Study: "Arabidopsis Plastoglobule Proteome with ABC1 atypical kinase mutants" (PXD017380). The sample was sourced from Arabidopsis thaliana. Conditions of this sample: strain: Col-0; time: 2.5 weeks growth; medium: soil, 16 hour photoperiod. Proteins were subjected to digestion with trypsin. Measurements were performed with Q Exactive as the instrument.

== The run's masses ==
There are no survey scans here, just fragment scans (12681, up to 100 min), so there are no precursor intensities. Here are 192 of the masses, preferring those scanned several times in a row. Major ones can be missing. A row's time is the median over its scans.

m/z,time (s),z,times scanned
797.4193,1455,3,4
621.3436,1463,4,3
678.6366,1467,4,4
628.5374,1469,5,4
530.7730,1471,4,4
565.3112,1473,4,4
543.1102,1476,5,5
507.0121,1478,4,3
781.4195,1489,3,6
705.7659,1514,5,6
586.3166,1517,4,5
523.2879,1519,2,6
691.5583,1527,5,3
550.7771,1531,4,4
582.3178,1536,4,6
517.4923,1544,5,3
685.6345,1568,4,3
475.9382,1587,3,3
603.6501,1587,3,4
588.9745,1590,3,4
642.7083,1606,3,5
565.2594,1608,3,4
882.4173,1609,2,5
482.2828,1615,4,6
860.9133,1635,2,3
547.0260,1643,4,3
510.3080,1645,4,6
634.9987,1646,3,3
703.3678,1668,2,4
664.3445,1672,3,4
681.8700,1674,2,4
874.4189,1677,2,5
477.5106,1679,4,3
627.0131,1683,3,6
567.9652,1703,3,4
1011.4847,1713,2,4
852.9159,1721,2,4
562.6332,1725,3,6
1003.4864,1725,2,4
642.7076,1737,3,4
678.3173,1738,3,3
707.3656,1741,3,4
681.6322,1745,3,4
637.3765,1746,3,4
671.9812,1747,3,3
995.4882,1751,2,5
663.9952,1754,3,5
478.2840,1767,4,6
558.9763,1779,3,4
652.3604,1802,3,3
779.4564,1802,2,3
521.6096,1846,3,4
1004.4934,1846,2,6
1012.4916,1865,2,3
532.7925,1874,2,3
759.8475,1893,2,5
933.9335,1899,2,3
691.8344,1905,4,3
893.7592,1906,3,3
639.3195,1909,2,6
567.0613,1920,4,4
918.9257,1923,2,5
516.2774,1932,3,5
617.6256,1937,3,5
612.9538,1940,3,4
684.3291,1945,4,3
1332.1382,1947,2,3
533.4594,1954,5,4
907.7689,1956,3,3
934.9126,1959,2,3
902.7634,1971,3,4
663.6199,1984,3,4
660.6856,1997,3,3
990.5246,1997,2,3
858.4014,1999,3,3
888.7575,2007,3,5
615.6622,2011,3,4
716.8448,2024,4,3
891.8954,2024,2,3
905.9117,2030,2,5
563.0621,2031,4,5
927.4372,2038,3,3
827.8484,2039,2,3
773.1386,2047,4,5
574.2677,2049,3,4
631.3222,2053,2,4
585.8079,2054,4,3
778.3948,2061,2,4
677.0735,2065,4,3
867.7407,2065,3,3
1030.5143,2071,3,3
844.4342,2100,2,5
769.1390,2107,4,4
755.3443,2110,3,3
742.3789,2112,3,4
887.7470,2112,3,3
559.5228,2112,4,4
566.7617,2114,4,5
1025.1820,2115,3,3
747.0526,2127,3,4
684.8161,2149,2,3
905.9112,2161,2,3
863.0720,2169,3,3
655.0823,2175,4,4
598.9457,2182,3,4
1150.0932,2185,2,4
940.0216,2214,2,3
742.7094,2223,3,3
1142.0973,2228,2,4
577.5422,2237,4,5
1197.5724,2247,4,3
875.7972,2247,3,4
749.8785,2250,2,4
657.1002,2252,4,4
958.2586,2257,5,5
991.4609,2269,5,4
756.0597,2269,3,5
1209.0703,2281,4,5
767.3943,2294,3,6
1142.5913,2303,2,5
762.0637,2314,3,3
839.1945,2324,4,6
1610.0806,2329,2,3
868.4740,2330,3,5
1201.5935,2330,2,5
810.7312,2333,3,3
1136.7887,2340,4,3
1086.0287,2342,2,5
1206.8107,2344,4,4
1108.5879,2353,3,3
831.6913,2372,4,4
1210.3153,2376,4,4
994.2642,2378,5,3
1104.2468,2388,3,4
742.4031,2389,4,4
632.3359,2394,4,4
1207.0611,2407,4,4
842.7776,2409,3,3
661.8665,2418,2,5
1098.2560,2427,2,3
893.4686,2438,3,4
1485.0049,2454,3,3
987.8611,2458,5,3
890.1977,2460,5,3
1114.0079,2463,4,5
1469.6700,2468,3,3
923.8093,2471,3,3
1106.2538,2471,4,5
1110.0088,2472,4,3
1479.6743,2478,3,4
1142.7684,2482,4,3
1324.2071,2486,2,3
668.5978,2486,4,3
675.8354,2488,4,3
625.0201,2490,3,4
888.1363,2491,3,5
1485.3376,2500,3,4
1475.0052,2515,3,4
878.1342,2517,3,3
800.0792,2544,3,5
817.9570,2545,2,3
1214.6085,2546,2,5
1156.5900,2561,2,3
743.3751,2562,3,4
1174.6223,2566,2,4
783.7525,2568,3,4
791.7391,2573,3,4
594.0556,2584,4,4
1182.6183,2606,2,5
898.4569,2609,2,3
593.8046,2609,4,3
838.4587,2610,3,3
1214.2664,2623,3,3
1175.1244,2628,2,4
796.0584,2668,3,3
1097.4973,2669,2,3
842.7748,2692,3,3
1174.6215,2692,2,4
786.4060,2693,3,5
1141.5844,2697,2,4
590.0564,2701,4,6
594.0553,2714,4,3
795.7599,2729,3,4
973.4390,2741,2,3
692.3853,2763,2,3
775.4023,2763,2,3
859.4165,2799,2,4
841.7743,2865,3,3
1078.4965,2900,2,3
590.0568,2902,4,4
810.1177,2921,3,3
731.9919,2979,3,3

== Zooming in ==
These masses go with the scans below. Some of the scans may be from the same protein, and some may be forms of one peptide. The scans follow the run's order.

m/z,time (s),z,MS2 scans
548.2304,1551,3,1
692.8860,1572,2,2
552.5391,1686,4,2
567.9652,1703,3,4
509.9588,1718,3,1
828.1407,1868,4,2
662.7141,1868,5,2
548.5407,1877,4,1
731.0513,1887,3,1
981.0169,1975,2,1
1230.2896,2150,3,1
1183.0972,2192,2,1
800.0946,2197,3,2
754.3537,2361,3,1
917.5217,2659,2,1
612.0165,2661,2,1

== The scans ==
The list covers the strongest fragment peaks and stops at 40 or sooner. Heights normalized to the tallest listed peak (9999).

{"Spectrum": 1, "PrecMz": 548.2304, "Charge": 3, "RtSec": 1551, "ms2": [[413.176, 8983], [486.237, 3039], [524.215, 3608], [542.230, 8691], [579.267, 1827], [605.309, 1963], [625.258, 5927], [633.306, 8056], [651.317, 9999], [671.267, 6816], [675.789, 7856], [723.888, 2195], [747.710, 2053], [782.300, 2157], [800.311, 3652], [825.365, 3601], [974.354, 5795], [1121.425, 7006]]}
Peak assignments: 413.176 y4, 542.230 y5, 671.267 y6, 800.311 y7, 974.354 y8, 1121.425 y9, 625.258 y10²⁺, 675.789 y11²⁺, 524.215 y5-H2O, 782.300 y7-H2O, 651.317 b5-H2O, 825.365 b6-H2O, 579.267 internal KFC[Propionamide]E
Top candidate: EYTKFC[Propionamide]EEEDAAH
P(correct): 90%

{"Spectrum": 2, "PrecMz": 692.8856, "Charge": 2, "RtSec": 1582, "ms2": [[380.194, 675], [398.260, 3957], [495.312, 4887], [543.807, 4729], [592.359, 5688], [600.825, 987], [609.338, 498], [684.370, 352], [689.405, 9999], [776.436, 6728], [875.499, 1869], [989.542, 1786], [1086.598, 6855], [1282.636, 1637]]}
Peak assignments: 689.405 y7, 776.436 y8, 875.499 y9, 989.542 y10, 1086.598 y11, 543.807 y11²⁺, 600.825 y12²⁺, 609.338 b6, 684.370 precursor-NH3²⁺
Top candidate: LANPNVSPPPPPGK
P(correct): 90%

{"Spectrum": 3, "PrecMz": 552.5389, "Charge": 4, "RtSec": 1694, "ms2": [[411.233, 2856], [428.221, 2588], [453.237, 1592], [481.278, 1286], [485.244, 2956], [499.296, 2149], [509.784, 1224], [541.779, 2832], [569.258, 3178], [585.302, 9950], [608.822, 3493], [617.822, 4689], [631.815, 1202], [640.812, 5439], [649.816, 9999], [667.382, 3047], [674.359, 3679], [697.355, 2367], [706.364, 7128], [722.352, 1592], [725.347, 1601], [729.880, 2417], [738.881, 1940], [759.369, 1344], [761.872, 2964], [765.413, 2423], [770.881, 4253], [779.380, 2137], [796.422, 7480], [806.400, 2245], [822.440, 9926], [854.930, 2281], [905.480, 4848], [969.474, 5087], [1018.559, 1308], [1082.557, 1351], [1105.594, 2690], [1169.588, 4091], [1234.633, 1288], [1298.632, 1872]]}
Peak assignments: 765.413 y6, 822.440 y7, 969.474 y8, 485.244 y8²⁺, 1082.557 y9, 541.779 y9²⁺, 1169.588 y10, 585.302 y10²⁺, 1298.632 y11, 649.816 y11²⁺, 706.364 y12²⁺, 770.881 y13²⁺, 806.400 y14²⁺, 854.930 y15²⁺, 499.296 b5, 667.382 b7, 796.422 b8, 905.480 y8-CH4SO, 453.237 y8-CH4SO²⁺, 1018.559 y9-CH4SO, 509.784 y9-CH4SO²⁺, 1105.594 y10-CH4SO, 1234.633 y11-CH4SO, 617.822 y11-CH4SO²⁺, 640.812 y11-H2O²⁺, 674.359 y12-CH4SO²⁺, 697.355 y12-H2O²⁺, 738.881 y13-CH4SO²⁺, 481.278 b5-H2O, 779.380 b8-NH3, 761.872 b15-NH3²⁺, 569.258 internal PSSPAE
Top candidate: VKPSSPAELESLM[Oxidation]GPKEYTK
P(correct): 99%

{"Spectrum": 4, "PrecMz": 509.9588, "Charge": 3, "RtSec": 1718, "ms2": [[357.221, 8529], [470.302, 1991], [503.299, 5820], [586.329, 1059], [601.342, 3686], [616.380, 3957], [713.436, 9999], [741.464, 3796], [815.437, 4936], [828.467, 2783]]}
Peak assignments: 503.299 y4, 616.380 y5, 713.436 y6, 357.221 y6²⁺, 828.467 y7, 586.329 y10²⁺, 470.302 b4, 601.342 b5, 815.437 b7
Top candidate: KEVIMVDPLEAKR
P(correct): 99%

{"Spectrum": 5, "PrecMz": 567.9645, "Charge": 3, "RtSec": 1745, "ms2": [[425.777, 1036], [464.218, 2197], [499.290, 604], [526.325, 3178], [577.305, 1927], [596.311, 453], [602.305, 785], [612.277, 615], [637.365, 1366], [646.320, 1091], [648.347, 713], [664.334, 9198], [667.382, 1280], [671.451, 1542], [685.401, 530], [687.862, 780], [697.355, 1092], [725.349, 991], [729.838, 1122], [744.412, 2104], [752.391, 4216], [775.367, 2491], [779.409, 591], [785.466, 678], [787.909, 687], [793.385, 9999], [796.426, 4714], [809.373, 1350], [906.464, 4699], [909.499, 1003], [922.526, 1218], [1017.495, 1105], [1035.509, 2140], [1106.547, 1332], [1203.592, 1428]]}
Compared with scan 3, the neutral mass is about 505.25 Da lighter. The peaks in common include scan 3's b5, b7 and b8. Moved by the same mass, divided by the ion's charge: scan 3's y8 to 464.218 (y4 here), y9 to 577.305 (y5 here), y10 to 664.334 (y6 here), y11 to 793.385 (y7 here), y15²⁺ to 602.305 (y11²⁺ here).
Peak assignments: 464.218 y4, 577.305 y5, 664.334 y6, 793.385 y7, 906.464 y8, 1035.509 y9, 1106.547 y10, 1203.592 y11, 602.305 y11²⁺, 499.290 b5, 667.382 b7, 796.426 b8, 909.499 b9, 646.320 y6-H2O, 775.367 y7-H2O, 1017.495 y9-H2O, 779.409 b8-NH3
Top candidate: VKPSSPAELESLM[Dioxidation]GPK
P(correct): 90%

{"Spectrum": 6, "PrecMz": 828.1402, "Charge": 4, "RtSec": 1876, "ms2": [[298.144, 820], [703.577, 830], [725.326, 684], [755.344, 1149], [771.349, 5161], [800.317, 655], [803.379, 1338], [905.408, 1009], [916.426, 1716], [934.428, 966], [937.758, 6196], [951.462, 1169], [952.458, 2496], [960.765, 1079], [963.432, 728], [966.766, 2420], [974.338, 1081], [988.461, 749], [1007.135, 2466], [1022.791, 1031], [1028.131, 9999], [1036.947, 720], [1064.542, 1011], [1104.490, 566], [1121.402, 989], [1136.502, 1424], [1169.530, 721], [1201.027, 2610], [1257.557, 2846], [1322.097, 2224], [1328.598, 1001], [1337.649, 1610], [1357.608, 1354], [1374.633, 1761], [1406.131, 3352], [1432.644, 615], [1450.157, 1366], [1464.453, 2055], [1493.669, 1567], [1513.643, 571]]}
Peak assignments: 800.317 y7, 974.338 y8, 1121.402 y9, 1513.643 y12, 934.428 y15²⁺, 1136.502 y19²⁺, 1201.027 y20²⁺, 1257.557 y21²⁺, 1322.097 y22²⁺, 1357.608 y23²⁺, 905.408 y23³⁺, 1406.131 y24²⁺, 937.758 y24³⁺, 966.766 y25³⁺, 1028.131 y27³⁺, 771.349 y27⁴⁺, 803.379 y28⁴⁺, 298.144 internal PAE
Top candidate: VKPSSPAELESLM[Oxidation]GPKEYTKFC[Propionamide]EEEDAAH
P(correct): 35%

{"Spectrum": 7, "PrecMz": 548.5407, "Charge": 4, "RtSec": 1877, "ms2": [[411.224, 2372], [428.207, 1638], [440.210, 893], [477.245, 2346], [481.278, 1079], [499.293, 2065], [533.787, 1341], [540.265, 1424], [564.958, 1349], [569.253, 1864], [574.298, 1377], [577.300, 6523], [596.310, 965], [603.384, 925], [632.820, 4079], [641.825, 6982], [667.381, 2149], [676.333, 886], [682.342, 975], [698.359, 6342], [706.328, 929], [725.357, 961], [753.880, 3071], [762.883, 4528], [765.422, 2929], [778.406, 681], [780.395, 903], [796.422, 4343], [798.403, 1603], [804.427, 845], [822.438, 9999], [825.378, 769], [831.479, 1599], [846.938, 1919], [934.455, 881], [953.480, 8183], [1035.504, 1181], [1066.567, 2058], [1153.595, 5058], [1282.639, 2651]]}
Against scan 3, this peptide measures about 15.99 Da lighter. Recurring here: that scan's b5, b7, b8, y6 and y7. Moved by the same mass, divided by the ion's charge: scan 3's y8 to 953.480, y8²⁺ to 477.245, y9 to 1066.567, y9²⁺ to 533.787, y10 to 1153.595.
Peak assignments: 411.224 y3, 540.265 y4, 765.422 y6, 822.438 y7, 953.480 y8, 477.245 y8²⁺, 1066.567 y9, 533.787 y9²⁺, 1153.595 y10, 577.300 y10²⁺, 1282.639 y11, 641.825 y11²⁺, 698.359 y12²⁺, 762.883 y13²⁺, 798.403 y14²⁺, 846.938 y15²⁺, 564.958 y15³⁺, 499.293 b5, 667.381 b7, 796.422 b8, 682.342 b19³⁺, 804.427 y7-H2O, 632.820 y11-H2O²⁺, 481.278 b5-H2O, 778.406 b8-H2O, 753.880 b15-NH3²⁺
Top candidate: VKPSSPAELESLMGPKEYTK
P(correct): 99%

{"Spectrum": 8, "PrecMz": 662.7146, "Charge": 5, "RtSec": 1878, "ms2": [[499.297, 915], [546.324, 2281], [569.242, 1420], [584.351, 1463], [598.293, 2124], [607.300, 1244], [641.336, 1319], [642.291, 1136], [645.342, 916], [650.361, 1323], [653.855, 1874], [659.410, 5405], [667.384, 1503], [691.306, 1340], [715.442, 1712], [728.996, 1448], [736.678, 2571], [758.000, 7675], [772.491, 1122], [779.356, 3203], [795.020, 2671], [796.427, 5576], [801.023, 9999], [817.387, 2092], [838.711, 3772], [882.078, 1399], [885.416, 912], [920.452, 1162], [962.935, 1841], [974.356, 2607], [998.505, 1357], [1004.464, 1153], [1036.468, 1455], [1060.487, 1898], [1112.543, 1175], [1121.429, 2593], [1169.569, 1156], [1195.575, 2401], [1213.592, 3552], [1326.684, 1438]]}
Peak assignments: 974.356 y8, 1121.429 y9, 962.935 y16²⁺, 642.291 y16³⁺, 1036.468 y17²⁺, 691.306 y17³⁺, 728.996 y18³⁺, 758.000 y19³⁺, 801.023 y20³⁺, 838.711 y21³⁺, 499.297 b5, 667.384 b7, 796.427 b8, 650.361 b7-NH3
Top candidate: VKPSSPAELESLM[Oxidation]GPKEYTKFC[Carbamidomethyl]E[Methyl]EEDAAH
P(correct): 10%
Next best: VKPSSPAELESLM[Oxidation]GPKEYTKFC[Carbamidomethyl]EE[Methyl]EDAAH [10%]; VKPSSPAELESLM[Oxidation]GPKEYTKFC[Carbamidomethyl]EEE[Methyl]DAAH [10%]; VKPSSPAELESLM[Oxidation]GPKEYTKFC[Carbamidomethyl]EEED[Methyl]AAH [10%]

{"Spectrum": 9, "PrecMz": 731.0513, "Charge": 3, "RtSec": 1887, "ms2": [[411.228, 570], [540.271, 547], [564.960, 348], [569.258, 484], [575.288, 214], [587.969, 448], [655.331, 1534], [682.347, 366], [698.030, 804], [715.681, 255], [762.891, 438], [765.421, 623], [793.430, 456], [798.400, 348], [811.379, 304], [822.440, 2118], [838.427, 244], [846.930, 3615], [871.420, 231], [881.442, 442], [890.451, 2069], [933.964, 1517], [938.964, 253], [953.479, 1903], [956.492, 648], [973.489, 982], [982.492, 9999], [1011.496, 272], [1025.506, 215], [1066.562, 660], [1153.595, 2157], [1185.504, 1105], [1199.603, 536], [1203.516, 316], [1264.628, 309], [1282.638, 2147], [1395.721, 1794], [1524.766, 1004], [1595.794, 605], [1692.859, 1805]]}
The same neutral mass as scan 7, in a different charge state and at about the same time. Recurring here: scan 7's y7, y8, y9, y10, y11, y13²⁺, y14²⁺ and y15²⁺.
Peak assignments: 411.228 y3, 540.271 y4, 765.421 y6, 822.440 y7, 953.479 y8, 1066.562 y9, 1153.595 y10, 1282.638 y11, 1395.721 y12, 1524.766 y13, 762.891 y13²⁺, 1595.794 y14, 798.400 y14²⁺, 1692.859 y15, 846.930 y15²⁺, 890.451 y16²⁺, 933.964 y17²⁺, 982.492 y18²⁺, 655.331 y18³⁺, 698.030 y19³⁺, 1264.628 y11-H2O, 838.427 y15-NH3²⁺, 881.442 y16-H2O²⁺, 973.489 y18-H2O²⁺, 569.258 internal PSSPAE
Top candidate: VKPSSPAELESLMGPKEYTK
P(correct): 99%

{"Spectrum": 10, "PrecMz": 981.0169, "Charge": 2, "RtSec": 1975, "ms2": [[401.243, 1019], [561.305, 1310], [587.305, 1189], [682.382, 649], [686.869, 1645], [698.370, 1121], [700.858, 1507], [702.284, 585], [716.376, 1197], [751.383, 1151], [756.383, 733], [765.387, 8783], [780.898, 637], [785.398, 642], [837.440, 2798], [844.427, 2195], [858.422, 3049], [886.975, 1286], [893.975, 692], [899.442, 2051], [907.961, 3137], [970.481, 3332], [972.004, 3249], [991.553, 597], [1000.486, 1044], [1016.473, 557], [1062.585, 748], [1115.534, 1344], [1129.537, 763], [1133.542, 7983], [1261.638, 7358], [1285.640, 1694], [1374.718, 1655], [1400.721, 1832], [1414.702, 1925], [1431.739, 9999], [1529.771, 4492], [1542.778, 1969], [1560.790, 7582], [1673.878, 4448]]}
Peak assignments: 561.305 y4, 698.370 y5, 785.398 y6, 899.442 y7, 970.481 y8, 1133.542 y9, 1261.638 y10, 1374.718 y11, 1431.739 y12, 716.376 y12²⁺, 1560.790 y13, 780.898 y13²⁺, 1673.878 y14, 837.440 y14²⁺, 886.975 y15²⁺, 401.243 b4, 587.305 b6, 991.553 b9, 1062.585 b10, 1400.721 b13, 700.858 b13²⁺, 1529.771 b14, 765.387 b14²⁺, 858.422 b15²⁺, 907.961 b16²⁺, 1115.534 y9-H2O, 1414.702 y12-NH3, 1542.778 y13-H2O, 682.382 b7-H2O, 756.383 b14-H2O²⁺, 972.004 precursor-H2O²⁺
Top candidate: STVLEGLKYANSHEWVK
P(correct): 99%

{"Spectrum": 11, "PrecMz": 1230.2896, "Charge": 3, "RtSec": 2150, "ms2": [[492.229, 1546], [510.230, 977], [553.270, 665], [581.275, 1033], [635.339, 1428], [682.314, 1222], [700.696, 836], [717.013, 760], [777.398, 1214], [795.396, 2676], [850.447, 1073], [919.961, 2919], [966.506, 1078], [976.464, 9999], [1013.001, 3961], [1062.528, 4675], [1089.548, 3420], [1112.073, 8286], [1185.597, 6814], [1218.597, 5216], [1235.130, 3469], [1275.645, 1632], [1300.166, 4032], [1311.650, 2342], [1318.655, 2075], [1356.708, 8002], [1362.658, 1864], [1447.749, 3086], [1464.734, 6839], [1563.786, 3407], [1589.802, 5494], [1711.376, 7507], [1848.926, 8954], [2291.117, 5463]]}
Peak assignments: 635.339 y6, 976.464 y9, 1089.548 y10, 1218.597 y11, 1464.734 y13, 1563.786 y14, 1848.926 y17, 1275.645 y23²⁺, 510.230 b5, 581.275 b6, 682.314 b7, 795.396 b8, 919.961 b18²⁺, 1013.001 b20²⁺, 1062.528 b21²⁺, 1112.073 b22²⁺, 1185.597 b23²⁺, 1235.130 b24²⁺, 492.229 b5-H2O, 777.398 b8-H2O
Top candidate: HEGSVATIGITAHAQDHLGEVVFVELPEDNTSVSK as its M+2 isotope
P(correct): 90%

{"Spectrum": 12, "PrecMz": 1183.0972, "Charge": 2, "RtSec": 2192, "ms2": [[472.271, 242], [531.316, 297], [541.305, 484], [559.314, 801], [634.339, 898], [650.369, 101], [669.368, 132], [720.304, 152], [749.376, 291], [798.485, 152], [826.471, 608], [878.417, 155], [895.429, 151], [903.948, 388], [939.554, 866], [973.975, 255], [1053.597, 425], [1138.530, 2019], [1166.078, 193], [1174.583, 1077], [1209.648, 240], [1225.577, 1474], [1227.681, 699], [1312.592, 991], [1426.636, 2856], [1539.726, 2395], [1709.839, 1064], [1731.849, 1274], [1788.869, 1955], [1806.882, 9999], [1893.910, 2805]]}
Peak assignments: 634.339 y5, 749.376 y6, 878.417 y7, 1138.530 y9, 1225.577 y10, 1312.592 y11, 1426.636 y12, 1539.726 y13, 1709.839 y15, 1806.882 y16, 903.948 y16²⁺, 1893.910 y17, 472.271 b4, 559.314 b5, 826.471 b8, 939.554 b9, 1053.597 b10, 1227.681 b12, 1731.849 b16, 1788.869 b17, 895.429 y16-NH3²⁺, 541.305 b5-H2O, 1209.648 b12-H2O, 531.316 a5, 1174.583 precursor-NH3²⁺
Top candidate: KLTESPGLINSSPYEDGWMIK
P(correct): 99%

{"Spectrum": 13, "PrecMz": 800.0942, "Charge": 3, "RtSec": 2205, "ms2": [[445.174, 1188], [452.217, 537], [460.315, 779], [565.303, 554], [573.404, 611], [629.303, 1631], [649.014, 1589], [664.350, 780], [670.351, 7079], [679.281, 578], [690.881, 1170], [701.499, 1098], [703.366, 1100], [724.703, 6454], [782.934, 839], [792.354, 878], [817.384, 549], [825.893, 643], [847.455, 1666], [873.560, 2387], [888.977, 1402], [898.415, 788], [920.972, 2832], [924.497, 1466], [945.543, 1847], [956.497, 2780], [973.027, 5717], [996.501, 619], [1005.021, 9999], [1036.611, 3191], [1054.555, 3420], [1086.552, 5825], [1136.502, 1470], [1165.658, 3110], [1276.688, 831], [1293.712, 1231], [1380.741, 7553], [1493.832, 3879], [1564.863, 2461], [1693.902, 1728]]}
Peak assignments: 460.315 y4, 573.404 y5, 701.499 y6, 873.560 y8, 1036.611 y9, 1165.658 y10, 1293.712 y11, 1380.741 y12, 690.881 y12²⁺, 1493.832 y13, 1564.863 y14, 782.934 y14²⁺, 1693.902 y15, 847.455 y15²⁺, 920.972 y16²⁺, 956.497 y17²⁺, 1005.021 y18²⁺, 670.351 y18³⁺, 1086.552 y19²⁺, 724.703 y19³⁺, 1276.688 y11-NH3, 888.977 y16-CH4SO²⁺, 924.497 y17-CH4SO²⁺, 973.027 y18-CH4SO²⁺, 996.501 y18-NH3²⁺, 1054.555 y19-CH4SO²⁺, 445.174 internal PAM[Oxidation]E, 629.303 internal PAM[Oxidation]EAL
Top candidate: LIYPAM[Oxidation]EALSQEYGDKLTIVK
P(correct): 99%

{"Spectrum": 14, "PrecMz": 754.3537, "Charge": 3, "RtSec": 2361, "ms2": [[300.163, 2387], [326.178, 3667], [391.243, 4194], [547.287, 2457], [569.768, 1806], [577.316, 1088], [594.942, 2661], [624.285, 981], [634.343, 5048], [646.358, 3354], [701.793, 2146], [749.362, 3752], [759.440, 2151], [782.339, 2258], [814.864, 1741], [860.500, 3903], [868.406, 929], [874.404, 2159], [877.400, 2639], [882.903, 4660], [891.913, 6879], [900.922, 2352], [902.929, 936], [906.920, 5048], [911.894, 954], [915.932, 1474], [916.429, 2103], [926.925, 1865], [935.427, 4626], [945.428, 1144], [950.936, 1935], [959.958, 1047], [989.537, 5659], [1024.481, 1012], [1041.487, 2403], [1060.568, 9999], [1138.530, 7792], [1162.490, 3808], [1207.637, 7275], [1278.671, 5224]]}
Peak assignments: none
Top candidate: no confident match

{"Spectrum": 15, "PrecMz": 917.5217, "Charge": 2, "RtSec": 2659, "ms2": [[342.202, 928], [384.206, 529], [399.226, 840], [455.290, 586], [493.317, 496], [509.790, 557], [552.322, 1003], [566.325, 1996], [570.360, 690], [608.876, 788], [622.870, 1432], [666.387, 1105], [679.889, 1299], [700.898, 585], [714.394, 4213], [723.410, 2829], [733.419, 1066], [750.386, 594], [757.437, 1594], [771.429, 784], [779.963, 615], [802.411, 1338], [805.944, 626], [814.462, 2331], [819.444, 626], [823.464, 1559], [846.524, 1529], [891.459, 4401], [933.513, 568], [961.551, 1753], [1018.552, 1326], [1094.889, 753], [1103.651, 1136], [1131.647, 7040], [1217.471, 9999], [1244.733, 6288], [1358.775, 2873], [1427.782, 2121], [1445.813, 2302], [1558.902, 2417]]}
Peak assignments: 570.360 b5, 733.419 b6, 846.524 b7, 961.551 b8, 1018.552 b9, 509.790 b9²⁺, 1131.647 b10, 566.325 b10²⁺, 1244.733 b11, 622.870 b11²⁺, 1358.775 b12, 679.889 b12²⁺, 1445.813 b13, 723.410 b13²⁺, 1558.902 b14, 779.963 b14²⁺, 823.464 b15²⁺, 1427.782 b13-H2O, 714.394 b13-H2O²⁺, 771.429 b14-NH3²⁺, 814.462 b15-H2O²⁺, 1103.651 a10, 399.226 internal IDGL
Top candidate: AKLKEYIDGLLNSISVA
P(correct): 99%

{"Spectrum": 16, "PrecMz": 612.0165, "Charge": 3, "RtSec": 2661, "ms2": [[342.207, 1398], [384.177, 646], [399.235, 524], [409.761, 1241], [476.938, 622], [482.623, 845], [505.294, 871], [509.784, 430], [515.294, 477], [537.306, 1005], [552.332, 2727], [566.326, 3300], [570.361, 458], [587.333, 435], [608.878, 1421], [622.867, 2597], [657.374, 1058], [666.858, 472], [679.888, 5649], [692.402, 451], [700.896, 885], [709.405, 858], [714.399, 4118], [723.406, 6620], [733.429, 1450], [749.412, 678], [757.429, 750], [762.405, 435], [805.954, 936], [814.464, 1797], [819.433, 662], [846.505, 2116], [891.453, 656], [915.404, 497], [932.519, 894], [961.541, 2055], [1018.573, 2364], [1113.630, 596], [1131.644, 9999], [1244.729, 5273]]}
The same neutral mass as scan 15, in a different charge state and at about the same time. Shared peaks include that scan's b9, b9²⁺, b10, b10²⁺, b11, b11²⁺, b12²⁺ and b13²⁺.
Peak assignments: 570.361 b5, 733.429 b6, 846.505 b7, 961.541 b8, 1018.573 b9, 509.784 b9²⁺, 1131.644 b10, 566.326 b10²⁺, 1244.729 b11, 622.867 b11²⁺, 679.888 b12²⁺, 723.406 b13²⁺, 1113.630 b10-H2O, 714.399 b13-H2O²⁺, 814.464 b15-H2O²⁺
Top candidate: AKLKEYIDGLLNSISVA
P(correct): 99%

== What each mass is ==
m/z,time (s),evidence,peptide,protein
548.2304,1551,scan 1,EYTKFC[Propionamide]EEEDAAH,GDH1 (or a close relative)
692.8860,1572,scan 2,LANPNVSPPPPPGK,hypothetical protein (A0A7G2F1K9)
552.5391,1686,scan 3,VKPSSPAELESLM[Oxidation]GPKEYTK,GDH1
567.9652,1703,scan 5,VKPSSPAELESLM[Dioxidation]GPK,GDH1
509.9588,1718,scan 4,KEVIMVDPLEAKR,hypothetical protein (A0A7G2F1K9)
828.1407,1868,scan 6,VKPSSPAELESLM[Oxidation]GPKEYTKFC[Propionamide]EEEDAAH (only a guess),"GDH1, if the peptide is right"
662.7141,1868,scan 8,VKPSSPAELESLM[Oxidation]GPKEYTKFC[Carbamidomethyl]E[Methyl]EEDAAH (only a guess),"GDH1, if the peptide is right"
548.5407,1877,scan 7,VKPSSPAELESLMGPKEYTK,GDH1
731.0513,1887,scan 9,VKPSSPAELESLMGPKEYTK,GDH1
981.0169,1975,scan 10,STVLEGLKYANSHEWVK,GDH1
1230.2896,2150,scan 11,HEGSVATIGITAHAQDHLGEVVFVELPEDNTSVSK as its M+2 isotope,GDH1
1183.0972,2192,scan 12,KLTESPGLINSSPYEDGWMIK,GDH1 (or a close relative)
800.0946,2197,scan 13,LIYPAM[Oxidation]EALSQEYGDKLTIVK,ATHX
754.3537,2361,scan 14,unassigned,-
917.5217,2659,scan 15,AKLKEYIDGLLNSISVA,ATHX
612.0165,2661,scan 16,AKLKEYIDGLLNSISVA,ATHX

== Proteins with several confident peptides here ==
- Scans 1, 3, 5, 7, 9, 10, 11 and 12: 6 peptides of Glycine cleavage system H protein 1, mitochondrial (GDH1, P25855). These scans cover residues 35-86 and 116-165 of its 165 residues. 2 of the peptides could also come from a close relative. Scans 6 and 8 may belong here too.
- Scans 2 and 4: 2 peptides of hypothetical protein (AT9943_LOCUS16906, A0A7G2F1K9). These scans cover residues 347-360 and 365-377 of its 443 residues.
- Scans 13, 15 and 16: 2 peptides of Thioredoxin X, chloroplastic (ATHX, Q8LD49). These scans cover residues 104-124 and 166-182 of its 182 residues.